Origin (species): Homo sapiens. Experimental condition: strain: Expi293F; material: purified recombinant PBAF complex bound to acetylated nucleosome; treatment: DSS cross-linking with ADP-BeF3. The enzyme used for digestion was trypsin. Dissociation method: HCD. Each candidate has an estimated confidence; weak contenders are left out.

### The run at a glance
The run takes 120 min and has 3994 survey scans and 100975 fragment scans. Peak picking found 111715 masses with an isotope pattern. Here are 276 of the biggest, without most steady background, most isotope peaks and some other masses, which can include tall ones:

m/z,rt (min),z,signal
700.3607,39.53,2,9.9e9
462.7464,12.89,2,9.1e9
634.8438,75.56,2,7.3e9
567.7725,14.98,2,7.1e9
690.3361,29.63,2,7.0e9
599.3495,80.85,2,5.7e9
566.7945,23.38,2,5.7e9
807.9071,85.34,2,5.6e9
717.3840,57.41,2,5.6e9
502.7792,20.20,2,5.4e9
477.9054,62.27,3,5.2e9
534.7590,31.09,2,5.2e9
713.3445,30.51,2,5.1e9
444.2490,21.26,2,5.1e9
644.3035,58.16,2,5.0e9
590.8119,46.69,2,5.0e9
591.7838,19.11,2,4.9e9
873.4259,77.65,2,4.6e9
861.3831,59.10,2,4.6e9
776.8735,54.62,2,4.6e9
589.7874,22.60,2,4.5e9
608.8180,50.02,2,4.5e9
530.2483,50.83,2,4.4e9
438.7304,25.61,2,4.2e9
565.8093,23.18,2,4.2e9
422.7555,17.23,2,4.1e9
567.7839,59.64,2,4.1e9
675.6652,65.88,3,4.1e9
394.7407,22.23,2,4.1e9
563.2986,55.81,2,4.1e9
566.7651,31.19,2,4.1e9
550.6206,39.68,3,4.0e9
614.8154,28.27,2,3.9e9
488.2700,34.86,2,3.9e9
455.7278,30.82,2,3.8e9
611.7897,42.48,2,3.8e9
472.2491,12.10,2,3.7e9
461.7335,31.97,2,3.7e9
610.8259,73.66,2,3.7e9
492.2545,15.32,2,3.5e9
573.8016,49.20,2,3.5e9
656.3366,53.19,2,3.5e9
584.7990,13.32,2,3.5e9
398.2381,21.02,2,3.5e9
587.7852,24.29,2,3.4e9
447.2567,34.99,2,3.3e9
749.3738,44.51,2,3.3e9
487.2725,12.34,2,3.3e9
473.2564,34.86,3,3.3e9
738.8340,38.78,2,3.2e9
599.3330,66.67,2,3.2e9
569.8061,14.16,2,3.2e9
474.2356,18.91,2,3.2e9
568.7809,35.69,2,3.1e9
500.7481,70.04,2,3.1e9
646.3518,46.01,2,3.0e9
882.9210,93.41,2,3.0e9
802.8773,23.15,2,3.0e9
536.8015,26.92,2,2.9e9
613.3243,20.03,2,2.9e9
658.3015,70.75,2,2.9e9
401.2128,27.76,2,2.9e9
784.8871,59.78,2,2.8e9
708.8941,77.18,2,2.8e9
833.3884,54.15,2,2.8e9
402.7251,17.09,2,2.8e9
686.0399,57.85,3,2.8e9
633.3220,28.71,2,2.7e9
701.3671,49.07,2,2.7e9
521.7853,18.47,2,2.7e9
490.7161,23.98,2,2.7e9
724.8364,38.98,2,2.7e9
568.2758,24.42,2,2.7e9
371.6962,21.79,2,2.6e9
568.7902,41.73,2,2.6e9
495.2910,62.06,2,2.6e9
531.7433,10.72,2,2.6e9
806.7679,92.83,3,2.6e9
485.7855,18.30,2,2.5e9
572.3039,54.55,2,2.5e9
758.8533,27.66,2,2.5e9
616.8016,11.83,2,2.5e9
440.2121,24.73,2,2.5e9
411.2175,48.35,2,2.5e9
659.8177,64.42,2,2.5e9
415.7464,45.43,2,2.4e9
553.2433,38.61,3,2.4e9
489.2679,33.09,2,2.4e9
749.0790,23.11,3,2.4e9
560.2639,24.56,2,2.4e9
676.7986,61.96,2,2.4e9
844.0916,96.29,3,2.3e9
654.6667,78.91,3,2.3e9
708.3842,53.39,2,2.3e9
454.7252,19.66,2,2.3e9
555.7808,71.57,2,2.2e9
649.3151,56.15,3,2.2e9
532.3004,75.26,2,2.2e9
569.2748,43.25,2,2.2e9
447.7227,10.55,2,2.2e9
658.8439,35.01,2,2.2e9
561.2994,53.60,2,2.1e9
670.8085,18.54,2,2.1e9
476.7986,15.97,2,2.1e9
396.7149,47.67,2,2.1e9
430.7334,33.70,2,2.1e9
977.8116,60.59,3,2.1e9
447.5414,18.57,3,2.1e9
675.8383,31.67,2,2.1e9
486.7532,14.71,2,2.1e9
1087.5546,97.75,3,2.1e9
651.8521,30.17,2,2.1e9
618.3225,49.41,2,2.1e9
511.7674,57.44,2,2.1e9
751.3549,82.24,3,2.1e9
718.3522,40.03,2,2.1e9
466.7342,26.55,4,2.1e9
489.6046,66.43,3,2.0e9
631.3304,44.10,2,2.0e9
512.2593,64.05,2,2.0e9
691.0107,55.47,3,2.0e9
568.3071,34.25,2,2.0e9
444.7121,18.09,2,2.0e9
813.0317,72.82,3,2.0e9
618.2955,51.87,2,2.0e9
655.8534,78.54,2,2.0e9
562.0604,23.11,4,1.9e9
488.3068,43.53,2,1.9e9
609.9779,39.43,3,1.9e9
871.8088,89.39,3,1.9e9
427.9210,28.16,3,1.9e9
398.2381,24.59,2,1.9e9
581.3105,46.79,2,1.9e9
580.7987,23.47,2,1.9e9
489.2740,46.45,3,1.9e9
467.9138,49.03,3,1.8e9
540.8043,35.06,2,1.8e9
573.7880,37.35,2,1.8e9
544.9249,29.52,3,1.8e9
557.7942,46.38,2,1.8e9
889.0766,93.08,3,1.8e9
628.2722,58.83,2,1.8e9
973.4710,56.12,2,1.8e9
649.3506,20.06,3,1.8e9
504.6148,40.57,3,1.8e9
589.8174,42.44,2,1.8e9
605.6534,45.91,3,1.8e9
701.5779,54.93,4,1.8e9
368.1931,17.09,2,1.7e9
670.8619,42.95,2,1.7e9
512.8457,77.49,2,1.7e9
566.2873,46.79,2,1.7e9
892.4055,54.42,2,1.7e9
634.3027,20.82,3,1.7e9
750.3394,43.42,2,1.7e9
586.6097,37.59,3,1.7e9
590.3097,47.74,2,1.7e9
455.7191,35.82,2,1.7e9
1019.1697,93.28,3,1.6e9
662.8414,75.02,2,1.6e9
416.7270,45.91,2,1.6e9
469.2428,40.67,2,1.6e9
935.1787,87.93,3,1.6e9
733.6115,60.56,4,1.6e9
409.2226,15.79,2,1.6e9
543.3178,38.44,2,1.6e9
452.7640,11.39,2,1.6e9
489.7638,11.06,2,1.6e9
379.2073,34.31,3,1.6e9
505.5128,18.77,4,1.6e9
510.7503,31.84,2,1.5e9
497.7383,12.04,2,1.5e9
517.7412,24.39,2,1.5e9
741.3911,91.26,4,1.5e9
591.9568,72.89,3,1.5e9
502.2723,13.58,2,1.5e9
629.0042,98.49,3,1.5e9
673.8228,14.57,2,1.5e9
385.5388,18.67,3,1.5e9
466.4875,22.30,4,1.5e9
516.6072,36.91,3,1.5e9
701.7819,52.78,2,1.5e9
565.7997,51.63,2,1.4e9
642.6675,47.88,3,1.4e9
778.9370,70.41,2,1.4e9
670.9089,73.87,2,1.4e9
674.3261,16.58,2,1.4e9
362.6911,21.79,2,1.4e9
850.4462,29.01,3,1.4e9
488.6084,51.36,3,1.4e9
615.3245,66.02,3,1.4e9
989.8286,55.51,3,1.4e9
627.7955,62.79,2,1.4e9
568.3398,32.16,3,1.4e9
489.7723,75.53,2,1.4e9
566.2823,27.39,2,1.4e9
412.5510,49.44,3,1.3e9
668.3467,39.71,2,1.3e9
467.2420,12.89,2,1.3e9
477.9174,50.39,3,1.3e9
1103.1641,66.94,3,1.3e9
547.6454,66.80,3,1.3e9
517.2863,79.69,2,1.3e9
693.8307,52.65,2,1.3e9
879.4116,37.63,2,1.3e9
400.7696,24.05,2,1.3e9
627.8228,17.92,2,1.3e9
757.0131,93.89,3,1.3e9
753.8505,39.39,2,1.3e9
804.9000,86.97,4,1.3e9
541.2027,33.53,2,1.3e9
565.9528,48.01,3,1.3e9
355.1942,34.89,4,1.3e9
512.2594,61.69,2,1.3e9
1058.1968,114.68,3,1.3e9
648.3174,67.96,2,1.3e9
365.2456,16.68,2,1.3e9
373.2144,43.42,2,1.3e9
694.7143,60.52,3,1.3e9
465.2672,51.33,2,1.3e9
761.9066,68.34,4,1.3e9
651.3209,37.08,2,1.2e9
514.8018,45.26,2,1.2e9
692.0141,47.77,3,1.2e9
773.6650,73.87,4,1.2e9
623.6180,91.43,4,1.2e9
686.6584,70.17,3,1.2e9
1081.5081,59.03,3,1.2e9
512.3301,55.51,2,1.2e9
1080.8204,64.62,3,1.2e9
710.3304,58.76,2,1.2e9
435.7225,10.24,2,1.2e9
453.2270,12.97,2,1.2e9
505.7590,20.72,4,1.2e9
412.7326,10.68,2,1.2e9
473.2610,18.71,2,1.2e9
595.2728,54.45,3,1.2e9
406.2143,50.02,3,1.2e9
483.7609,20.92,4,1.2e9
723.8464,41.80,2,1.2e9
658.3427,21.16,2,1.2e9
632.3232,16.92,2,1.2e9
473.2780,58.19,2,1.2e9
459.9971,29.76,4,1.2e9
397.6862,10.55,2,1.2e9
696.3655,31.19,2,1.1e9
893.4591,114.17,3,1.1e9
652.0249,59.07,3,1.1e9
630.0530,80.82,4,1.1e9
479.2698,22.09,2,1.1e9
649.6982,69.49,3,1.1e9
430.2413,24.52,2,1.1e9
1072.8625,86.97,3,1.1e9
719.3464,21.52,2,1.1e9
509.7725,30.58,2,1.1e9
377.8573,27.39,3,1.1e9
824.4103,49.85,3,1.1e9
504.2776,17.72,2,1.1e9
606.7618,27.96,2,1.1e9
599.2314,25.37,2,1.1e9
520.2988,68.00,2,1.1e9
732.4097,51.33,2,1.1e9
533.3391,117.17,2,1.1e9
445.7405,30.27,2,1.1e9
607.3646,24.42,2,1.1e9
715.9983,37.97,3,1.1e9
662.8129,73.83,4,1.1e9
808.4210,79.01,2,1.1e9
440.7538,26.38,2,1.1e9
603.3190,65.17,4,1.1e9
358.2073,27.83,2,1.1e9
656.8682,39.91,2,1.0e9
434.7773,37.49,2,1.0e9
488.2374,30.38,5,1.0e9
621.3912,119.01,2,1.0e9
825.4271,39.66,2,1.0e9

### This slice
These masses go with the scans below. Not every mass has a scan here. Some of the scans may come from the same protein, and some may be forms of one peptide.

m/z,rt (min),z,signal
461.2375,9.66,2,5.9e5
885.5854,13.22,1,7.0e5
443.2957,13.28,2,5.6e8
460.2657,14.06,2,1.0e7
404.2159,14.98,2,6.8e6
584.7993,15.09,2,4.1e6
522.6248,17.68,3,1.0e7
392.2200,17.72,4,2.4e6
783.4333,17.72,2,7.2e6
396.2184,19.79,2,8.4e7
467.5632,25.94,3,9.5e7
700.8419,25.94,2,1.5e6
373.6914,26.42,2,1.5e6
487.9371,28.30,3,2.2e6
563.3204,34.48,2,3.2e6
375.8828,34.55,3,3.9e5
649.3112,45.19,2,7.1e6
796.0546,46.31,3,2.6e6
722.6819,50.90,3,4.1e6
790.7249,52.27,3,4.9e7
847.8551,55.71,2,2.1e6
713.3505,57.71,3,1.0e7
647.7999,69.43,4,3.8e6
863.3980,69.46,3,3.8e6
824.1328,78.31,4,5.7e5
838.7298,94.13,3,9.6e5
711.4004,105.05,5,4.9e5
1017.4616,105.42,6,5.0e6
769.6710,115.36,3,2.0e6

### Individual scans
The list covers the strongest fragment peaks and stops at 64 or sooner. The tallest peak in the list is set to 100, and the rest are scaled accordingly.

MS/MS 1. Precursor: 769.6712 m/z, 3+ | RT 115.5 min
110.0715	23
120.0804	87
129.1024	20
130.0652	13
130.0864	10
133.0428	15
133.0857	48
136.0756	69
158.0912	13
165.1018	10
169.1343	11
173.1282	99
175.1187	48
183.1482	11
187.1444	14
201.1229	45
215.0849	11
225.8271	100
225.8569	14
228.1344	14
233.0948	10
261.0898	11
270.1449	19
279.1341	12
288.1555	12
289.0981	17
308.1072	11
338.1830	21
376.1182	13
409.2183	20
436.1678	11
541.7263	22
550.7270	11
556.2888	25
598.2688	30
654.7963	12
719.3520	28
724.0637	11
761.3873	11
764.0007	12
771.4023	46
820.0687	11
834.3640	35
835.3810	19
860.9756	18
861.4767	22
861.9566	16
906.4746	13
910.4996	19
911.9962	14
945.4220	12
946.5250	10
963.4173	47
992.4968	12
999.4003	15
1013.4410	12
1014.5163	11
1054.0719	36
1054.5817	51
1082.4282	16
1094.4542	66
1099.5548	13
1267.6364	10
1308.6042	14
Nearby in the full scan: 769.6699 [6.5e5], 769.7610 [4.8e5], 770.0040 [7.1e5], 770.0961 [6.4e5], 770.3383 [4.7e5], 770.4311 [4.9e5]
Peak annotations: none
Best hit: unknown

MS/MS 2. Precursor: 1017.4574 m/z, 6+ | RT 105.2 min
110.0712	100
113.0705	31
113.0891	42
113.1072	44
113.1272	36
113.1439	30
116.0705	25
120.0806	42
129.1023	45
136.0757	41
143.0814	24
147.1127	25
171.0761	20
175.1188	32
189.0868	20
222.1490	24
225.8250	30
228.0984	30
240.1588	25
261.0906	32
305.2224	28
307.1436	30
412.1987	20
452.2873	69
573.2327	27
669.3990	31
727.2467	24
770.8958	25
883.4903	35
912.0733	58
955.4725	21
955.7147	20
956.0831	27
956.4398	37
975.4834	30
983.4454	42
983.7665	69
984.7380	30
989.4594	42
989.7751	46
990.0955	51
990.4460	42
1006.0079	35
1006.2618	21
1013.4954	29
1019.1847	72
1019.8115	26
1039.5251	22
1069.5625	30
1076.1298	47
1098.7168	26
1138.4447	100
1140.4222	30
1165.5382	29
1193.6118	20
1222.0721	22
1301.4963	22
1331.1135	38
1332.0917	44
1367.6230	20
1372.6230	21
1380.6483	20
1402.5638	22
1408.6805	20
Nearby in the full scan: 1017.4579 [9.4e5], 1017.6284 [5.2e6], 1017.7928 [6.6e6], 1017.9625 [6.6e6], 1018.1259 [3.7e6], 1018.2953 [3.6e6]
Peak annotations: none
Best hit: unknown

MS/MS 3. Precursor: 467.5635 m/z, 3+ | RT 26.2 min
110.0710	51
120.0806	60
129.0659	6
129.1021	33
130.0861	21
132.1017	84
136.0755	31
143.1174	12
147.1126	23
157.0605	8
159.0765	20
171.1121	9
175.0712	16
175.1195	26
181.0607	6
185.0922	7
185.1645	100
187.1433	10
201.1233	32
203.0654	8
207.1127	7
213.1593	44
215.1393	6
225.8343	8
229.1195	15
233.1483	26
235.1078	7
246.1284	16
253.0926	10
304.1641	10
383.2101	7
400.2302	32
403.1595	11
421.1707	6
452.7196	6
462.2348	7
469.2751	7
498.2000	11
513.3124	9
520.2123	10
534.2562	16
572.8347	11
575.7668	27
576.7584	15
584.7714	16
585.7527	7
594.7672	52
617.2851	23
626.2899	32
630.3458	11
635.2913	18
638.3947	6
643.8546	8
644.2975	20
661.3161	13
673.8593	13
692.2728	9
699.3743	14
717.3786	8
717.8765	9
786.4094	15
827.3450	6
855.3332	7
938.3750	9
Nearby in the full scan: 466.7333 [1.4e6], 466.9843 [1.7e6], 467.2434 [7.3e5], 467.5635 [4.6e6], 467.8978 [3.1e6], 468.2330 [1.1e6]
Peak annotations:
132.1017,y1 +L
233.1483,y2 +T
594.7672,y11^2
644.2975,y12^2 +V
213.1593,b2 +IV
452.7196,b9^2
534.2562,b10^2 +Y
584.7714,b11^2 +T
635.2913,b12^2 +T
215.1393,y2-18
585.7527,y11-18^2
575.7668,b11-18^2
626.2899,b12-18^2
185.1645,a2
143.1174,internal VA-28
157.0605,internal SS-18
159.0765,internal AS
171.1121,internal VA
175.0712,internal SS
253.0926,internal HD
110.0710,immonium H
136.0755,immonium Y
Best hit: IVASSHDHGYTTL (confidence 99%)
From: Isoform B of SWI/SNF-related matrix-associated actin-dependent regulator of chromatin subfamily B member 1 (SMARCB1, Q12824-2)

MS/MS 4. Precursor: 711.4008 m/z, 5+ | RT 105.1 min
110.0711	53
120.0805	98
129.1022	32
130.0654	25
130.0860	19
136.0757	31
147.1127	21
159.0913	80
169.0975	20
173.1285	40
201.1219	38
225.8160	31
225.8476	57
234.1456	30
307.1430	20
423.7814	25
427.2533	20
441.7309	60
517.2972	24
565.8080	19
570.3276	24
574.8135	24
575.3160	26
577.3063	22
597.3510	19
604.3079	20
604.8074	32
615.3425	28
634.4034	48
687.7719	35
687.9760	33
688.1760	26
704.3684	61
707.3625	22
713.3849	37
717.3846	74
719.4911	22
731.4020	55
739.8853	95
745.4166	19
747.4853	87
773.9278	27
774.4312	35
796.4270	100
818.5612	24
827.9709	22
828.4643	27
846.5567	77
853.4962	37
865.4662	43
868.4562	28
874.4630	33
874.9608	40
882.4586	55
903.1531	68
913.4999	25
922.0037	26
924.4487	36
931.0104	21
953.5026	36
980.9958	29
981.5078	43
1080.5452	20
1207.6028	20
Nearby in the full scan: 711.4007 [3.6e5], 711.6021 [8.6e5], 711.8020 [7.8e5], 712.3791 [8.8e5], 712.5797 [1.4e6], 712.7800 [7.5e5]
Peak annotations:
731.4020,y7
868.4562,y8 +H
597.3510,y11^2 +IVI
827.9709,y15^2
903.1531,y24^3
634.4034,b6
747.4853,b7 +L
846.5567,b8 +V
423.7814,b8^2
713.3849,y7-18
719.4911,a7
818.5612,a8
110.0711,immonium H
120.0805,immonium F
Best hit: RPIVPALVPESLQEQIQSNFIIVIHPGSTTLR (confidence 60%)
From: Actin-related protein 8 (ACTR8, Q9H981), if the peptide is right

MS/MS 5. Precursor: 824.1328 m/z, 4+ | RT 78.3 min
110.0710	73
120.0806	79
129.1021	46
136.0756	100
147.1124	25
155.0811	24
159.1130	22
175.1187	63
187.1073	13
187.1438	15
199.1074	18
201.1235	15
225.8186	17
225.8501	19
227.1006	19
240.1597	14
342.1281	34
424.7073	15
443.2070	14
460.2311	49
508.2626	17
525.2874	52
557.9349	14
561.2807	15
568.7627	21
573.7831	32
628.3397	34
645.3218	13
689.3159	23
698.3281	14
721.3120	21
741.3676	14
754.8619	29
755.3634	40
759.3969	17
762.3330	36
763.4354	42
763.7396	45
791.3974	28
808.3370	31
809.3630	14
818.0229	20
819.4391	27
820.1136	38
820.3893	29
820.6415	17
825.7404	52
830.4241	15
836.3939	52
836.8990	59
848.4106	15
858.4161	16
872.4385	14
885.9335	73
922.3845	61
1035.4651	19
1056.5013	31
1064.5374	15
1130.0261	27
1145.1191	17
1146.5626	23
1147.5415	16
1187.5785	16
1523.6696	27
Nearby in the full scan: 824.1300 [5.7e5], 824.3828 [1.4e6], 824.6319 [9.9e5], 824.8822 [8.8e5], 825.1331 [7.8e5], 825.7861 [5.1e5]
Peak annotations:
175.1187,y1 +R
460.2311,y4 +PGM
561.2807,y5 +T
721.3120,y6 +C(cam)
808.3370,y7 +S
922.3845,y8 +N
1035.4651,y9 +L
1523.6696,y13
762.3330,y13^2
525.2874,b4
759.3969,b6 +HP
568.7627,b9^2 +DFD
698.3281,b12^2 +AST
754.8619,b13^2 +L
836.3939,b14^2 +Y
557.9349,b14^3
885.9335,b15^2 +V
1056.5013,b18^2 +PED
1130.0261,b19^2 +F
791.3974,b20^3 +L
858.4161,b22^3 +NS
443.2070,y4-17
508.2626,b4-17
645.3218,b5-17
689.3159,b12-18^2
155.0811,internal PG
199.1074,internal TP
227.1006,internal PE
342.1281,internal PED
110.0710,immonium H
120.0806,immonium F
136.0756,immonium Y
755.3634,b13^2 13C
836.8990,b14^2 13C
Best hit: RRPDHPDFDASTLYVPEDFLNSC(cam)TPGMR (confidence 99%)
From: DNA mismatch repair protein Msh6 (MSH6, P52701)

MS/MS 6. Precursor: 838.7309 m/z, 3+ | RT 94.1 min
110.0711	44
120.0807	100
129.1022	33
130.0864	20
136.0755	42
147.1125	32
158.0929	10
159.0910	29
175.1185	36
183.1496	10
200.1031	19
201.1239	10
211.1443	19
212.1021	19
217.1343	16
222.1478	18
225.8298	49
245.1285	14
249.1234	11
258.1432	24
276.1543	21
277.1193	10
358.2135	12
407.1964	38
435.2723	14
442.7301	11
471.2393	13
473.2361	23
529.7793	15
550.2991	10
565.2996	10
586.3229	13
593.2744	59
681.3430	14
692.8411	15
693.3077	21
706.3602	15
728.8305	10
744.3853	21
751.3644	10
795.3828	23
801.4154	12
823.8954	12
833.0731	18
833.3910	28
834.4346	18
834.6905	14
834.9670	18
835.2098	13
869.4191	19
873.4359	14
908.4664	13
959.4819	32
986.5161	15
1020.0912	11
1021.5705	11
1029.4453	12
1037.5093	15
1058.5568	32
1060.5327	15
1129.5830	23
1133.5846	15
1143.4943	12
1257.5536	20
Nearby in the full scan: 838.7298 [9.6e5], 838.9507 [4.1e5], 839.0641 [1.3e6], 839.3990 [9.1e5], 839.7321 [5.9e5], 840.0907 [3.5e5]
Peak annotations:
147.1125,y1 +K
276.1543,y2 +E
407.1964,y3 +M
593.2744,y4 +W
706.3602,y5 +I
869.4191,y6 +Y
1029.4453,y7 +C(cam)
1143.4943,y8 +N
1257.5536,y9 +N
693.3077,y10^2 +Q
728.8305,y11^2 +A
211.1443,b2 +LP
358.2135,b3 +F
586.3229,b5 +LD
801.4154,b7 +SQ
959.4819,b9 +TG
1058.5568,b10 +V
1129.5830,b11 +A
129.1022,y1-18
130.0864,y1-17
258.1432,y2-18
183.1496,a2
200.1031,internal AQ
217.1343,internal PF-28
245.1285,internal PF
473.2361,internal PFLD
120.0807,immonium F
136.0755,immonium Y
159.0910,immonium W
Best hit: LPFLDSQTGVAQNNC(cam)YIWMEK (confidence 99%)
From: Zinc finger protein neuro-d4 (DPF1, Q92782) (or a close relative)

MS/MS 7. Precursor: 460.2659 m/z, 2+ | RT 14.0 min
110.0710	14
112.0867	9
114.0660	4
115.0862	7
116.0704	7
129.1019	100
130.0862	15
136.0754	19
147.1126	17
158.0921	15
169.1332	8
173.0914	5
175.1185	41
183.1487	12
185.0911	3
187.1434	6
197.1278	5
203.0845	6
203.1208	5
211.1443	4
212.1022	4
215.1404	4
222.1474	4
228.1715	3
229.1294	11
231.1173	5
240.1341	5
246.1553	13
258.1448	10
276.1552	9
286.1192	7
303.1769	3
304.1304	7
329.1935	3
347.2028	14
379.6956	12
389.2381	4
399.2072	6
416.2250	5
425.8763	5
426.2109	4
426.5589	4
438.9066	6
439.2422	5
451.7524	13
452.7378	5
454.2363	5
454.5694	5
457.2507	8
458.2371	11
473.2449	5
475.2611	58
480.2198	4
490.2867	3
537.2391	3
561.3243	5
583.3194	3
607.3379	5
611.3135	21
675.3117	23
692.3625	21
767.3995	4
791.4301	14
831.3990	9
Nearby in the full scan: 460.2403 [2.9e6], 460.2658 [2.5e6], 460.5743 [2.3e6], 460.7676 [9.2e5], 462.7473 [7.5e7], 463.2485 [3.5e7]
Peak annotations:
147.1126,y1 +K
276.1552,y2 +E
389.2381,y3 +I
490.2867,y4 +T
561.3243,y5 +A
692.3625,y6 +M
791.4301,y7 +V
228.1715,b2 +KV
129.1019,y1-18
130.0862,y1-17
258.1448,y2-18
211.1443,b2-17
451.7524,p-17^2
Best hit: KVMATIEK (confidence 99%)
From: B-cell CLL/lymphoma 7 protein family member C (BCL7C, Q8WUZ0)

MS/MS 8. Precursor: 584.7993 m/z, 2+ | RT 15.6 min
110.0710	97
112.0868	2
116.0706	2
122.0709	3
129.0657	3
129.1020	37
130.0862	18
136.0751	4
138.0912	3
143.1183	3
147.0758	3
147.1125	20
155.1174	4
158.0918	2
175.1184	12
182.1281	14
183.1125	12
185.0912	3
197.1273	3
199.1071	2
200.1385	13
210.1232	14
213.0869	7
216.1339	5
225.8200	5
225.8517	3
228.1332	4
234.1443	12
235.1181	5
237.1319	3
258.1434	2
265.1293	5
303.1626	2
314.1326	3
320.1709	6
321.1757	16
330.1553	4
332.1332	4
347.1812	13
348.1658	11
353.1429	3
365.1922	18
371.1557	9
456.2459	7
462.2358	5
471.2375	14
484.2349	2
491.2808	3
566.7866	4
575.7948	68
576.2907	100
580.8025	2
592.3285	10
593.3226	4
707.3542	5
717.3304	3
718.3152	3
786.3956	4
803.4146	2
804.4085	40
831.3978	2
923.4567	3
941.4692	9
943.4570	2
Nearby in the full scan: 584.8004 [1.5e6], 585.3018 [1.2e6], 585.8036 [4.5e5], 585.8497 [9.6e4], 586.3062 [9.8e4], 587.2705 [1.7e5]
Peak annotations:
147.1125,y1 +K
234.1443,y2 +S
321.1757,y3 +S
491.2808,y5 +GI
592.3285,y6 +T
707.3542,y7 +D
804.4085,y8 +P
941.4692,y9 +H
471.2375,y9^2
228.1332,b2 +QV
365.1922,b3 +H
129.1020,y1-18
130.0862,y1-17
216.1339,y2-18
303.1626,y3-18
786.3956,y8-18
923.4567,y9-18
462.2358,y9-18^2
210.1232,b2-18
347.1812,b3-18
348.1658,b3-17
717.3304,b7-18
718.3152,b7-17
831.3978,b8-17
200.1385,a2
575.7948,p-18^2
576.2907,p-17^2
185.0912,internal PD-28
213.0869,internal PD
235.1181,internal HP
237.1319,internal VH
258.1434,internal GIS
314.1326,internal PDT
371.1557,internal PDTG
110.0710,immonium H
Best hit: QVHPDTGISSK (confidence 99%)
From: Histone H2B type 1-D (H2BC5, P58876) (or a close relative)

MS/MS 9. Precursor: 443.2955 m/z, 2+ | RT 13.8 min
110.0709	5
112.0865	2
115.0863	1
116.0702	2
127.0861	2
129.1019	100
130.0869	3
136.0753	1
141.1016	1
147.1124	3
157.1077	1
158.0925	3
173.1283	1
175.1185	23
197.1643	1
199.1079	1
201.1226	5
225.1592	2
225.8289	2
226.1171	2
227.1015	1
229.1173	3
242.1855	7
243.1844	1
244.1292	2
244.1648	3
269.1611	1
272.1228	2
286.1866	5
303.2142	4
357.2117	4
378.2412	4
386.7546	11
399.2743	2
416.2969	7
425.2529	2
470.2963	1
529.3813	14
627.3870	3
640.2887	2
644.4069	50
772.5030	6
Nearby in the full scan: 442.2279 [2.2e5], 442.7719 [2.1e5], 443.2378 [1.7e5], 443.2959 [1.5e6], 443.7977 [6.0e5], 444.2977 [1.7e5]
Peak annotations:
175.1185,y1 +R
303.2142,y2 +K
416.2969,y3 +I
529.3813,y4 +I
644.4069,y5 +D
772.5030,y6 +K
386.7546,y6^2
242.1855,b2 +LK
357.2117,b3 +D
470.2963,b4 +I
157.1077,y1-18
158.0925,y1-17
286.1866,y2-17
399.2743,y3-17
627.3870,y5-17
378.2412,y6-17^2
225.1592,b2-17
201.1226,internal DI-28
229.1173,internal DI
244.1292,internal KD
112.0865,immonium R-17
Best hit: LKDIIKR (confidence 90%)
From: SWI/SNF complex subunit SMARCC1 (SMARCC1, Q92922) (or a close relative)

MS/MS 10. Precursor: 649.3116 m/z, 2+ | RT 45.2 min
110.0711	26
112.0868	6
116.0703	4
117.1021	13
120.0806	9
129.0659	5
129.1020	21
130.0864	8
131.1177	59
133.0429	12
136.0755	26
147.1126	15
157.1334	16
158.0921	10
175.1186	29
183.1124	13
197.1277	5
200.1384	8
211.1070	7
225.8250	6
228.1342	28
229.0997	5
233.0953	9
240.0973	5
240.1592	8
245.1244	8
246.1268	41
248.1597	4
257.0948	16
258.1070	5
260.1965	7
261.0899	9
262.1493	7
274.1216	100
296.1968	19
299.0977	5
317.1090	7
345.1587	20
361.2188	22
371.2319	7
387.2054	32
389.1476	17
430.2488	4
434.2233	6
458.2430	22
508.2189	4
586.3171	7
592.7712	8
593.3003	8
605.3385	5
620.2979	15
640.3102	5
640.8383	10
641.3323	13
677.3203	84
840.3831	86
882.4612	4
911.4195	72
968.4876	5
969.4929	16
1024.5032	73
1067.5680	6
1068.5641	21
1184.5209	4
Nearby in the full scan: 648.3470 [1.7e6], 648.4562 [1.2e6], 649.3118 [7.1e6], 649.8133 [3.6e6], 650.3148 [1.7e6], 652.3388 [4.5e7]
Peak annotations:
175.1186,y1 +R
262.1493,y2 +S
361.2188,y3 +V
620.2979,y6 +GSD
677.3203,y7 +G
840.3831,y8 +Y
911.4195,y9 +A
1024.5032,y10 +L
592.7712,y11^2 +C(cam)
274.1216,b2 +LC(cam)
387.2054,b3 +L
458.2430,b4 +A
158.0921,y1-17
245.1244,y2-17
246.1268,a2
430.2488,a4
640.3102,p-18^2
317.1090,internal GGSD
345.1587,internal C(cam)LA
508.2189,internal C(cam)LAY
112.0868,immonium R-17
133.0429,immonium C(cam)
136.0755,immonium Y
Best hit: LC(cam)LAYGGSDVSR (confidence 99%)
From: Actin-related protein 8 (ACTR8, Q9H981)

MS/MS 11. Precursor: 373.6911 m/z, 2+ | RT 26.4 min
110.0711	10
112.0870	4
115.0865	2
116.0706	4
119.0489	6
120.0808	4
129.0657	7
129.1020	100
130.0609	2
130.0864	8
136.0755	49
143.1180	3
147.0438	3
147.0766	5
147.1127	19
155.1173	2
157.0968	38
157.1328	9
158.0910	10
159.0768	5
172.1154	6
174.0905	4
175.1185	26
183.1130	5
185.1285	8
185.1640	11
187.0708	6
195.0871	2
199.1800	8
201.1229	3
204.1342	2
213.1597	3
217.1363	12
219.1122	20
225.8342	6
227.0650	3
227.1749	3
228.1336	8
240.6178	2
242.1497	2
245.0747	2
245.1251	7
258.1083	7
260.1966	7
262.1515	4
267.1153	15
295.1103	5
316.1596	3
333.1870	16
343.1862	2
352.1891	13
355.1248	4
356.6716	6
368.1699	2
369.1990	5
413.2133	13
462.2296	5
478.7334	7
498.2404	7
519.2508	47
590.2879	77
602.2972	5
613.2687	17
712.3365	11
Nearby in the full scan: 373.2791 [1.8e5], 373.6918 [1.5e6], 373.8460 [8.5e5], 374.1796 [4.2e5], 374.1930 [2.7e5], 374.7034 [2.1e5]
Peak annotations:
175.1185,y1 +R
262.1515,y2 +S
333.1870,y3 +A
462.2296,y4 +E
519.2508,y5 +G
590.2879,y6 +A
157.0968,b1 +(carb)-I
228.1336,b2 +A
158.0910,y1-17
245.1251,y2-17
316.1596,y3-17
129.1020,a1
129.0657,internal AG
159.0768,internal AS
187.0708,internal GE
258.1083,internal AGE
112.0870,immonium R-17
Best hit: (carb)-IAGEASR (confidence 90%)
From: Histone H2B type 1-D (H2BC5, P58876) (or a close relative)

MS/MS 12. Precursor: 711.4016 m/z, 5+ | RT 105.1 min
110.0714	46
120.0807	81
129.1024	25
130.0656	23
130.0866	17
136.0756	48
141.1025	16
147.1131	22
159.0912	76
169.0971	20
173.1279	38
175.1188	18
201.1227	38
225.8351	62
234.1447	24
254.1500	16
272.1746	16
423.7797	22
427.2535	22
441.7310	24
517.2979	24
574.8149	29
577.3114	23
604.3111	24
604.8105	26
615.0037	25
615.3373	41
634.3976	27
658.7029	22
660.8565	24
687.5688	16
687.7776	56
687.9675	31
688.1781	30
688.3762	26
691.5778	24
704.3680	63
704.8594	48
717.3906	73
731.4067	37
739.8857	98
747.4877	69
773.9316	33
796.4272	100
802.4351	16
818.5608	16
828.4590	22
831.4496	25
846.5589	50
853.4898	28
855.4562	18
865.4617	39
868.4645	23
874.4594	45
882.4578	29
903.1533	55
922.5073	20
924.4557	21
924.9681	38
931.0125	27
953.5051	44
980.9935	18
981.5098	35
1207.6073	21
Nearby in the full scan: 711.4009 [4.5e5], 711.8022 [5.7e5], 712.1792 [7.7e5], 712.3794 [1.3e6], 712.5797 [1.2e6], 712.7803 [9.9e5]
Peak annotations:
175.1188,y1 +R
731.4067,y7
868.4645,y8 +H
903.1533,y24^3
634.3976,b6
747.4877,b7 +L
846.5589,b8 +V
423.7797,b8^2
818.5608,a8
110.0714,immonium H
120.0807,immonium F
Best hit: RPIVPALVPESLQEQIQSNFIIVIHPGSTTLR (confidence 60%)
From: Actin-related protein 8 (ACTR8, Q9H981), if the peptide is right

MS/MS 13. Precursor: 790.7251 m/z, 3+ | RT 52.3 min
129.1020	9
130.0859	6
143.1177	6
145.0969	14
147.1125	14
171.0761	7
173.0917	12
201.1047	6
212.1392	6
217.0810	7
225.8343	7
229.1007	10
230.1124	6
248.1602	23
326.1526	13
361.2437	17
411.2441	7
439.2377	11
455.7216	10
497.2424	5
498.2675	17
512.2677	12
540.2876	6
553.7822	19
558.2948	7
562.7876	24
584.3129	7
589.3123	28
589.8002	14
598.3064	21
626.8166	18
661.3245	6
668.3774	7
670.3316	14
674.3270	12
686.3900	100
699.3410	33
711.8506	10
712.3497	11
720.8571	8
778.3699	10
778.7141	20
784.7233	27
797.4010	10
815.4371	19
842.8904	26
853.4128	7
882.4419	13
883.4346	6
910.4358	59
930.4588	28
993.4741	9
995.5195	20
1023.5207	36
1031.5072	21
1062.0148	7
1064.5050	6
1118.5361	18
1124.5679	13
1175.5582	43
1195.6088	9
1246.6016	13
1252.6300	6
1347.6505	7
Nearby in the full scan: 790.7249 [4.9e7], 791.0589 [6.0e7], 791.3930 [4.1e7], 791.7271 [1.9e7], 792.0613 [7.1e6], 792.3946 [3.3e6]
Peak annotations:
147.1125,y1 +K
248.1602,y2 +T
361.2437,y3 +L
686.3900,y6 +PPM
815.4371,y7 +E
930.4588,y8 +D
1031.5072,y9 +T
1118.5361,y10 +S
1175.5582,y11 +G
1246.6016,y12 +A
1347.6505,y13 +T
674.3270,y13^2
584.3129,b5
699.3410,b6 +D
853.4128,b8 +PG
910.4358,b9 +G
455.7216,b9^2
1023.5207,b10 +I
512.2677,b10^2
1124.5679,b11 +T
562.7876,b11^2
1195.6088,b12 +A
598.3064,b12^2
1252.6300,b13 +G
626.8166,b13^2
670.3316,b14^2 +S
720.8571,b15^2 +T
778.3699,b16^2 +D
842.8904,b17^2 +E
1062.0148,b21^2
129.1020,y1-18
130.0859,y1-17
668.3774,y6-18
553.7822,b11-18^2
661.3245,b14-18^2
711.8506,b15-18^2
712.3497,b15-17^2
143.1177,a2
882.4419,a9
995.5195,a10
784.7233,p-18^3
145.0969,internal TA-28
173.0917,internal TA
201.1047,internal PM-28
217.0810,internal TD
229.1007,internal PM
230.1124,internal TAG
326.1526,internal PPM
439.2377,internal PPML
540.2876,internal PPMLT
Best hit: LGQERDPGGITAGSTDEPPMLTK (confidence 99%)
From: B-cell CLL/lymphoma 7 protein family member C (BCL7C, Q8WUZ0)

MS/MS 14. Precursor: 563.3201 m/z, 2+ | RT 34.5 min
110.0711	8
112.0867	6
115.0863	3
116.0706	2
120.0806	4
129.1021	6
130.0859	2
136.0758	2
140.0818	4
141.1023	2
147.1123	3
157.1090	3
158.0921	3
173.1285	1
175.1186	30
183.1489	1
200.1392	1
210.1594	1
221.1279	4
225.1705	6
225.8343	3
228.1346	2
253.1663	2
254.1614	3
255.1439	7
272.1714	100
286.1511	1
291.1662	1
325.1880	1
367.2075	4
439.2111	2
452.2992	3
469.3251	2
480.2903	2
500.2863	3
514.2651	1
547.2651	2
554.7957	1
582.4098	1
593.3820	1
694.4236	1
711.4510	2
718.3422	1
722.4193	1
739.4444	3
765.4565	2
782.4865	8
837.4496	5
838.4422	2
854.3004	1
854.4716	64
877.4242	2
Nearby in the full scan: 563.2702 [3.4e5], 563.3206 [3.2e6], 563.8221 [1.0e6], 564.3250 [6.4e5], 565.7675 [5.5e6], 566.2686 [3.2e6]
Peak annotations:
175.1186,y1 +R
272.1714,y2 +P
739.4444,b6
854.4716,b7 +D
157.1090,y1-18
158.0921,y1-17
254.1614,y2-18
255.1439,y2-17
838.4422,y7-18
253.1663,b2-17
367.2075,b3-17
480.2903,b4-17
593.3820,b5-17
722.4193,b6-17
837.4496,b7-17
711.4510,a6
200.1392,internal LN-28
228.1346,internal LN
112.0867,immonium R-17
Best hit: RLNILEDPR (confidence 90%)
From: Zinc finger protein neuro-d4 (DPF1, Q92782)

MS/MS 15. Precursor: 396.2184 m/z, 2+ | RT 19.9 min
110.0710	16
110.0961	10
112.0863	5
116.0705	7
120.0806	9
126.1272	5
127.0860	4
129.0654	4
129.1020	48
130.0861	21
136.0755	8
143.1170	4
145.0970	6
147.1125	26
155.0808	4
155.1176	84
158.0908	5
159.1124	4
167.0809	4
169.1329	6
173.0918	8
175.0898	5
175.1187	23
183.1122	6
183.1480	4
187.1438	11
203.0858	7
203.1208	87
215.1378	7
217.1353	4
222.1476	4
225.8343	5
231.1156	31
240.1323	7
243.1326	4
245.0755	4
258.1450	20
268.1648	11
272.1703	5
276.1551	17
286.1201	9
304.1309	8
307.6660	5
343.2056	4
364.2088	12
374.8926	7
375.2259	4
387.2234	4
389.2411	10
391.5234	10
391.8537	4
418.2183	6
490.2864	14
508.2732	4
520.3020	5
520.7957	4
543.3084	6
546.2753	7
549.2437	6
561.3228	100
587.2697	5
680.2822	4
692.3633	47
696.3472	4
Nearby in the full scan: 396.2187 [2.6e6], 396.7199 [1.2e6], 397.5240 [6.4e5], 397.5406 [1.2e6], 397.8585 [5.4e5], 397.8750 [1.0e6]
Compared with scan 7, this peptide measures about 128.10 Da lighter. Recurring here: scan 7's y1, y2, y3, y4, y5 and y6.
Peak annotations:
147.1125,y1 +K
276.1551,y2 +E
389.2411,y3 +I
490.2864,y4 +T
561.3228,y5 +A
692.3633,y6 +M
231.1156,b2 +VM
129.1020,y1-18
130.0861,y1-17
258.1450,y2-18
543.3084,y5-18
203.1208,a2
145.0970,internal AT-28
155.0808,internal AT-18
173.0918,internal AT
175.0898,internal MA-28
187.1438,internal TI-28
203.0858,internal MA
215.1378,internal TI
243.1326,internal IE
286.1201,internal MAT-18
304.1309,internal MAT
Best hit: VMATIEK (confidence 99%)
From: B-cell CLL/lymphoma 7 protein family member C (BCL7C, Q8WUZ0)

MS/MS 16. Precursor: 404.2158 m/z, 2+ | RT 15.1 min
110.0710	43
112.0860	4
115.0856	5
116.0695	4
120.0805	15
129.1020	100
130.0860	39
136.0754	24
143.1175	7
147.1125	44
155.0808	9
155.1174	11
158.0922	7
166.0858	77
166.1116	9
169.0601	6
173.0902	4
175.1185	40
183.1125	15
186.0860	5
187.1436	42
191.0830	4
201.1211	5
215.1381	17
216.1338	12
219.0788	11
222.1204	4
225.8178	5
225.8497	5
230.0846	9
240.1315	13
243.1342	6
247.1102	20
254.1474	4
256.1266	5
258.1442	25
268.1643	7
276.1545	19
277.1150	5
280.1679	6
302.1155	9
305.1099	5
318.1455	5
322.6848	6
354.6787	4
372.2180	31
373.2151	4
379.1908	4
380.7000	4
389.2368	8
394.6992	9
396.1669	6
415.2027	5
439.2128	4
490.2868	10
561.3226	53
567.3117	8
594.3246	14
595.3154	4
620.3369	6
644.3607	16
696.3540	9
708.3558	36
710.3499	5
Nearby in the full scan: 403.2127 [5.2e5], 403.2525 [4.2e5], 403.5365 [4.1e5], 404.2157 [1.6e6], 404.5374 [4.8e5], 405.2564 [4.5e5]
Compared with scan 15, the neutral mass is about 15.99 Da heavier. Recurring here: that scan's y1, y2, y3, y4 and y5. Shifted by that mass: that scan's b2 to 247.1102, y6 to 708.3558.
Peak annotations:
147.1125,y1 +K
276.1545,y2 +E
389.2368,y3 +I
490.2868,y4 +T
561.3226,y5 +A
708.3558,y6 +M(ox)
354.6787,y6^2
247.1102,b2 +VM(ox)
318.1455,b3 +A
129.1020,y1-18
130.0860,y1-17
258.1442,y2-18
644.3607,y6-64
322.6848,y6-64^2
183.1125,b2-64
254.1474,b3-64
372.2180,p-64^2
Best hit: VM(ox)ATIEK (confidence 99%)
From: B-cell CLL/lymphoma 7 protein family member C (BCL7C, Q8WUZ0)

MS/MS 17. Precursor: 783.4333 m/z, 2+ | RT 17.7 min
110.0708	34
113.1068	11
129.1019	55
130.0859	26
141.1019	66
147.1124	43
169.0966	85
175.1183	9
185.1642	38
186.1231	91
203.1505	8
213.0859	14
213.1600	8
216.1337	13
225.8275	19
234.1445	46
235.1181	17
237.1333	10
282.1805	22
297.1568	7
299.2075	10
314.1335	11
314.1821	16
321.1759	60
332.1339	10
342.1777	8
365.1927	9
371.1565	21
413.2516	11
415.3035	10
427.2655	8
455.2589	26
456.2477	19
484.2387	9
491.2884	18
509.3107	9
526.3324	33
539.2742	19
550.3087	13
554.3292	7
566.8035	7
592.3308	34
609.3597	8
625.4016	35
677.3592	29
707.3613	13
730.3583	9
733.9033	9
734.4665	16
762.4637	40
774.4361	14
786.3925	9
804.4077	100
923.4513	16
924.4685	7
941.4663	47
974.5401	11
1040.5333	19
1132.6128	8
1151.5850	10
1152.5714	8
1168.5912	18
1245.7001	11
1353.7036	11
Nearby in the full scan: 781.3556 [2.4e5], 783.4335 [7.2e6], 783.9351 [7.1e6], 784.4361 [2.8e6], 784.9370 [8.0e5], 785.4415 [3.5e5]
Relative to scan 8, this peptide measures about 397.27 Da heavier. Shared peaks include scan 8's y1, y2, y3, y5, y6, y7, y8 and y9. Moved by the same mass: scan 8's b2 to 625.4016 (b5 here), b3 to 762.4637 (b6 here).
Peak annotations:
147.1124,y1 +K
234.1445,y2 +S
321.1759,y3 +S
491.2884,y5 +GI
592.3308,y6 +T
707.3613,y7 +D
804.4077,y8 +P
941.4663,y9 +H
1040.5333,y10 +V
1168.5912,y11 +Q
1353.7036,y12 +K(cam)
677.3592,y12^2
733.9033,y13^2 +L
213.1600,b2 +VL
526.3324,b4 +K(cam)Q
625.4016,b5 +V
762.4637,b6 +H
974.5401,b8 +PD
1132.6128,b10 +TG
566.8035,b10^2
1245.7001,b11 +I
129.1019,y1-18
130.0859,y1-17
216.1337,y2-18
786.3925,y8-18
923.4513,y9-18
1151.5850,y11-17
509.3107,b4-17
185.1642,a2
734.4665,a6
774.4361,p-18^2
213.0859,internal PD
235.1181,internal HP
237.1333,internal VH
299.2075,internal LK(cam)
314.1335,internal PDT
314.1821,internal K(cam)Q
365.1927,internal QVH
371.1565,internal PDTG
413.2516,internal K(cam)QV
427.2655,internal LK(cam)Q
484.2387,internal PDTGI
550.3087,internal K(cam)QVH
110.0708,immonium H
Best hit: VLK(cam)QVHPDTGISSK (confidence 90%)
From: Histone H2B type 1-D (H2BC5, P58876) (or a close relative)

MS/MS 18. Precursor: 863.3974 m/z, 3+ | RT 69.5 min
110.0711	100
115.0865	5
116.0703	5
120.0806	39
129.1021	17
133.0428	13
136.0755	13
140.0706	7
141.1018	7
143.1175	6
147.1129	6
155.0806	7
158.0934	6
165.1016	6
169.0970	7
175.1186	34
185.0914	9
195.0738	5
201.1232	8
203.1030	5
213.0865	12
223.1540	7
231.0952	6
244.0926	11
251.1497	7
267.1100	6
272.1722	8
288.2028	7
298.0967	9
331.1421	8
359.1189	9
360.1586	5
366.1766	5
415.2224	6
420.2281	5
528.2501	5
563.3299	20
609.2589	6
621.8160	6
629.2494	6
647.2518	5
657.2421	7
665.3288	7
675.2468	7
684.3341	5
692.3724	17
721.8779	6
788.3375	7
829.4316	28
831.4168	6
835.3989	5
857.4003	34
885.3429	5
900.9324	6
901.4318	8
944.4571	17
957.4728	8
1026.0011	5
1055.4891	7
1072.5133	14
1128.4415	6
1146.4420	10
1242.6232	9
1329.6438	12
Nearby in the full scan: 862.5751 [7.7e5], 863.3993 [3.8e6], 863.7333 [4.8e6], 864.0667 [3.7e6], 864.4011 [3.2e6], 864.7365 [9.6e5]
Peak annotations:
175.1186,y1 +R
288.2028,y2 +I
563.3299,y4 +FQ
692.3724,y5 +E
829.4316,y6 +H
415.2224,y6^2
944.4571,y7 +D
1072.5133,y8 +Q
1242.6232,y10 +GL
621.8160,y10^2
1329.6438,y11 +S
665.3288,y11^2
721.8779,y12^2 +I
900.9324,y15^2 +DQD
957.4728,y16^2 +L
1026.0011,y17^2 +H
231.0952,b2 +ET
675.2468,b5 +FC(cam)H
788.3375,b6 +L
1146.4420,b9 +DQD
158.0934,y1-17
1055.4891,y8-17
528.2501,y8-17^2
213.0865,b2-18
360.1586,b3-18
657.2421,b5-18
885.3429,b7-18
1128.4415,b9-18
203.1030,a2
857.4003,p-18^3
201.1232,internal IS
223.1540,internal HL-28
244.0926,internal DQ
251.1497,internal HL
267.1100,internal HE
298.0967,internal C(cam)H
359.1189,internal DQD
366.1766,internal HLD
110.0711,immonium H
120.0806,immonium F
133.0428,immonium C(cam)
901.4318,y15^2 13C
Best hit: ETFC(cam)HLDQDISGLQDHEFQIR (confidence 99%)
From: Actin-related protein 8 (ACTR8, Q9H981)

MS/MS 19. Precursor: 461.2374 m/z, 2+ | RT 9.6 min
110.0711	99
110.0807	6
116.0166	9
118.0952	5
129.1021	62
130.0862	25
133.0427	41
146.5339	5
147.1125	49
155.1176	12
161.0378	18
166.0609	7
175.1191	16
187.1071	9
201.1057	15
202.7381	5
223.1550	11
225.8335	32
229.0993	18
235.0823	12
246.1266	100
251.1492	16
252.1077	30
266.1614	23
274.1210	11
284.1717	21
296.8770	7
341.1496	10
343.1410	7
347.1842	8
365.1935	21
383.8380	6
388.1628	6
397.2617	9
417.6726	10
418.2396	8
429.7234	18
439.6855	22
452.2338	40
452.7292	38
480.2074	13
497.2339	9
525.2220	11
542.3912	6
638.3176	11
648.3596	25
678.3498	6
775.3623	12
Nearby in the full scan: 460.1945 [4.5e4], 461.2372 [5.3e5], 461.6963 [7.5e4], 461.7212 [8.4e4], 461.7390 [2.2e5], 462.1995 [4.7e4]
Peak annotations:
147.1125,y1 +K
284.1717,y2 +H
397.2617,y3 +L
648.3596,y5 +NH
274.1210,b2 +C(cam)I
388.1628,b3 +N
525.2220,b4 +H
638.3176,b5 +L
775.3623,b6 +H
129.1021,y1-18
130.0862,y1-17
266.1614,y2-18
133.0427,a1
246.1266,a2
452.2338,p-18^2
452.7292,p-17^2
223.1550,internal HL-28
251.1492,internal HL
252.1077,internal NH
365.1935,internal INH
110.0711,immonium H
Best hit: C(cam)INHLHK (confidence 99%)
From: Scaffold attachment factor B1 (SAFB, Q15424)

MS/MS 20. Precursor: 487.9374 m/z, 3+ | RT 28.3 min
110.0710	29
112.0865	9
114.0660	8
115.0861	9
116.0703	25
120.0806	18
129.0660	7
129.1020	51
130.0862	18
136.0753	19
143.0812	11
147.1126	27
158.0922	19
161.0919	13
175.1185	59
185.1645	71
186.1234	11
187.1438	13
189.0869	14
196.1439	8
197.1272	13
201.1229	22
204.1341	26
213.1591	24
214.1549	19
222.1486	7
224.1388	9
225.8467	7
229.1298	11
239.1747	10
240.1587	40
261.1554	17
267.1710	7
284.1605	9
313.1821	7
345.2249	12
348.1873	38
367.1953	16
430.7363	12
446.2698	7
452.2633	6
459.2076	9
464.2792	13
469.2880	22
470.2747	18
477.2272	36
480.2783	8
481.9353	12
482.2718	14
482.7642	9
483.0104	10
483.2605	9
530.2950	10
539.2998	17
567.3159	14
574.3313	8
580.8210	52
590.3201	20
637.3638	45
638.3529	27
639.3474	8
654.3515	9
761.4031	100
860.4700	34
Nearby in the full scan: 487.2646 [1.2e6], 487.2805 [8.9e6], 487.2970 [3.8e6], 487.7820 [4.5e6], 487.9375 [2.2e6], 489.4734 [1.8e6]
Peak annotations:
175.1185,y1 +R
345.2249,y3 +AV
446.2698,y4 +T
574.3313,y5 +Q
530.2950,y9^2
580.8210,y10^2 +T
637.3638,y11^2 +I
189.0869,b2 +ST
158.0922,y1-17
284.1605,b3-18
161.0919,a2
481.9353,p-18^3
112.0865,immonium R-17
482.2718,p-18^3 13C
Best hit: STITSREIQTAVR (confidence 95%)
From: Histone H2B type 1-D (H2BC5, P58876) (or a close relative)

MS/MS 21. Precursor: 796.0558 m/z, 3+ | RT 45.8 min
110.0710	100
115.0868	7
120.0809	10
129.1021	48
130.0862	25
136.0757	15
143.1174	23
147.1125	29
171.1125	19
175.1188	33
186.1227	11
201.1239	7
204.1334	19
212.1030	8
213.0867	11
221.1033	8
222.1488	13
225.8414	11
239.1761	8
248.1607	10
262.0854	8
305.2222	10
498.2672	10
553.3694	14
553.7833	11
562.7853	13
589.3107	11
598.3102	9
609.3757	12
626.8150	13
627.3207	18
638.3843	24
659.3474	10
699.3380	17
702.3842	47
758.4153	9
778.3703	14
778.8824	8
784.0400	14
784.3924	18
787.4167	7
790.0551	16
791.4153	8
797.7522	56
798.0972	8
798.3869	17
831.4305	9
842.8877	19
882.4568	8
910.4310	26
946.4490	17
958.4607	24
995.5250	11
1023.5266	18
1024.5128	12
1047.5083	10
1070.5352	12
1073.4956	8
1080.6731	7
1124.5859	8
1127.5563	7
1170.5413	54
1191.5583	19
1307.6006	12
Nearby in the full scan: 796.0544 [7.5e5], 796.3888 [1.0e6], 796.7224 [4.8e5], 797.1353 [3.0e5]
Against scan 13, the neutral mass is about 15.99 Da heavier. The peaks in common include that scan's b11, b11^2, b12^2, b13^2, b16^2, b17^2, y1 and y2. Moved by the same mass: scan 13's y6 to 702.3842, y7 to 831.4305, y8 to 946.4490, y9 to 1047.5083, y11 to 1191.5583.
Peak annotations:
147.1125,y1 +K
248.1607,y2 +T
702.3842,y6
831.4305,y7 +E
946.4490,y8 +D
1047.5083,y9 +T
1191.5583,y11 +GS
171.1125,b2 +LG
699.3380,b6
910.4310,b9 +PGG
1023.5266,b10 +I
1124.5859,b11 +T
562.7853,b11^2
598.3102,b12^2 +A
626.8150,b13^2 +G
778.3703,b16^2 +STD
842.8877,b17^2 +E
129.1021,y1-18
130.0862,y1-17
638.3843,y6-64
882.4568,y8-64
1070.5352,y10-64
1127.5563,y11-64
553.7833,b11-18^2
589.3107,b12-18^2
143.1174,a2
995.5250,a10
790.0551,p-18^3
212.1030,internal PGG
627.3207,b13^2 13C
Best hit: LGQERDPGGITAGSTDEPPM(ox)LTK (confidence 99%)
From: B-cell CLL/lymphoma 7 protein family member C (BCL7C, Q8WUZ0)

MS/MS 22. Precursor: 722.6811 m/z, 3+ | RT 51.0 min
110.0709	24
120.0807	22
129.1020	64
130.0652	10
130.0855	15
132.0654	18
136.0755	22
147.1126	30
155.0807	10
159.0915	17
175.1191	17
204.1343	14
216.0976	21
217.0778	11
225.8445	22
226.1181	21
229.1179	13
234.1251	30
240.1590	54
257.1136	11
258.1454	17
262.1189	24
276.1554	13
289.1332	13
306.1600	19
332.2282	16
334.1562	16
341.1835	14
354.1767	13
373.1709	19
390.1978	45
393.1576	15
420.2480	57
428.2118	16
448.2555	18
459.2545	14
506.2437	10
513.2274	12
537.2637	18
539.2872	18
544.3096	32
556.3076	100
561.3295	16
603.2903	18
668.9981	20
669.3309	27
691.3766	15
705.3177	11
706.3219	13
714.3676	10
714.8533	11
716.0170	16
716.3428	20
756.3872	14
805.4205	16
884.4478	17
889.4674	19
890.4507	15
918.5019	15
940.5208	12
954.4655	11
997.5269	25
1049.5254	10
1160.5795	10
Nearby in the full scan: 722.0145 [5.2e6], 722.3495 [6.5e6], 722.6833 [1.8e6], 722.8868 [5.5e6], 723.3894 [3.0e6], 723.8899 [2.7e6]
Peak annotations: none
Best hit: no peptide assigned

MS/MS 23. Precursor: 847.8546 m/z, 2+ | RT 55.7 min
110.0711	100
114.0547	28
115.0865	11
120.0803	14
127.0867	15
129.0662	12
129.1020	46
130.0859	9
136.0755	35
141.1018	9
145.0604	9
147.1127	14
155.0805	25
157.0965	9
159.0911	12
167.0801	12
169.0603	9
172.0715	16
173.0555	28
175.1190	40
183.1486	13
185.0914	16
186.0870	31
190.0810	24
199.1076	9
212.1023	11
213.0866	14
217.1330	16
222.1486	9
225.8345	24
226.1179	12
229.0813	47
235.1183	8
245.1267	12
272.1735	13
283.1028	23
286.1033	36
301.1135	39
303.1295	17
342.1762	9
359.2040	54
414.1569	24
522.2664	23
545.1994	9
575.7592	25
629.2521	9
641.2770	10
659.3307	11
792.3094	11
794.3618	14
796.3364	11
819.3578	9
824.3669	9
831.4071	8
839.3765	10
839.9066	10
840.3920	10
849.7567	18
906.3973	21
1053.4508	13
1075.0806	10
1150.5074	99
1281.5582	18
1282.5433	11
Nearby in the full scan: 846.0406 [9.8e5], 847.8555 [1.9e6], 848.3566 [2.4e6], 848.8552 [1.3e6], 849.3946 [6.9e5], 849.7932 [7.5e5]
Peak annotations:
175.1190,y1 +R
359.2040,y3 +PS
522.2664,y4 +Y
659.3307,y5 +H
819.3578,y6 +C(cam)
906.3973,y7 +S
1053.4508,y8 +F
1150.5074,y9 +P
575.7592,y9^2
1281.5582,y10 +M
641.2770,y10^2
114.0547,b1 +(ac)-A
229.0813,b2 +D
286.1033,b3 +G
414.1569,b4 +Q
545.1994,b5 +M
245.1267,y2-17
342.1762,y3-17
145.0604,internal DG-28
157.0965,internal PS-28
167.0801,internal PS-18
173.0555,internal DG
185.0914,internal PS
186.0870,internal GQ
301.1135,internal DGQ
629.2521,internal PFSC(cam)H
792.3094,internal PFSC(cam)HY
110.0711,immonium H
120.0803,immonium F
136.0755,immonium Y
Best hit: (ac)-ADGQMPFSC(cam)HYPSR (confidence 99%)
From: Heat shock protein beta-8 (HSPB8, Q9UJY1)

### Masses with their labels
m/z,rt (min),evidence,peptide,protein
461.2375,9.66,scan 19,C(cam)INHLHK,SAFB
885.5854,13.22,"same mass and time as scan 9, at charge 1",LKDIIKR,SMARCC1 (or a close relative)
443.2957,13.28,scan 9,LKDIIKR,SMARCC1 (or a close relative)
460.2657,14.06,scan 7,KVMATIEK,BCL7C
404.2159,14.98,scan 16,VM(ox)ATIEK,BCL7C
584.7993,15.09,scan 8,QVHPDTGISSK,H2BC5 (or a close relative)
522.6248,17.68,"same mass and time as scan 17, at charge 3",VLK(cam)QVHPDTGISSK,H2BC5 (or a close relative)
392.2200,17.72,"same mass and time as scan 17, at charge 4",VLK(cam)QVHPDTGISSK,H2BC5 (or a close relative)
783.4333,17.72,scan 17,VLK(cam)QVHPDTGISSK,H2BC5 (or a close relative)
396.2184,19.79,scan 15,VMATIEK,BCL7C
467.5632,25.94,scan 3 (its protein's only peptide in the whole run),IVASSHDHGYTTL,SMARCB1 (rests on one peptide)
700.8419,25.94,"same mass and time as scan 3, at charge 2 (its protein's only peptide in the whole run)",IVASSHDHGYTTL,SMARCB1 (rests on one peptide)
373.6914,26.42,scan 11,(carb)-IAGEASR,H2BC5 (or a close relative)
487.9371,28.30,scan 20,STITSREIQTAVR,H2BC5 (or a close relative)
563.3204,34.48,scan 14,RLNILEDPR,DPF1
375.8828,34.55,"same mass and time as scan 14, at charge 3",RLNILEDPR,DPF1
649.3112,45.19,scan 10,LC(cam)LAYGGSDVSR,ACTR8
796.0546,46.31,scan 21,LGQERDPGGITAGSTDEPPM(ox)LTK,BCL7C
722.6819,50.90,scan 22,unassigned,-
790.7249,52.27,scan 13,LGQERDPGGITAGSTDEPPMLTK,BCL7C
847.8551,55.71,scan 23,(ac)-ADGQMPFSC(cam)HYPSR,HSPB8
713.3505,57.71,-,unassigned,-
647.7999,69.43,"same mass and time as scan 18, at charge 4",ETFC(cam)HLDQDISGLQDHEFQIR,ACTR8
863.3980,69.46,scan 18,ETFC(cam)HLDQDISGLQDHEFQIR,ACTR8
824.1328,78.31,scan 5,RRPDHPDFDASTLYVPEDFLNSC(cam)TPGMR,MSH6
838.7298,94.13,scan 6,LPFLDSQTGVAQNNC(cam)YIWMEK,DPF1 (or a close relative)
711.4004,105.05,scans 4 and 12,RPIVPALVPESLQEQIQSNFIIVIHPGSTTLR (uncertain),"ACTR8, if the peptide is right"
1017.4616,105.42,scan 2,unassigned,-
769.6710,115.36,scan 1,unassigned,-

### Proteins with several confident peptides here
- Scans 6 and 14: 2 peptides of Zinc finger protein neuro-d4 (DPF1, Q92782). These scans cover residues 38-58 and 83-91 of its 387 residues. 1 of the peptides could also come from a close relative.
- Scans 7, 13, 15, 16 and 21: 3 peptides of B-cell CLL/lymphoma 7 protein family member C (BCL7C, Q8WUZ0). These scans cover residues 20-27 and 143-165 of its 217 residues.
- Scans 8, 11, 17 and 20: 4 peptides of Histone H2B type 1-D (H2BC5, P58876). These scans cover residues 45-58, 74-80 and 88-100 of its 126 residues. Each could also come from a close relative.
- Scans 10 and 18: 2 peptides of Actin-related protein 8 (ACTR8, Q9H981). These scans cover residues 305-316 and 348-368 of its 624 residues. Scans 4 and 12 may belong here too.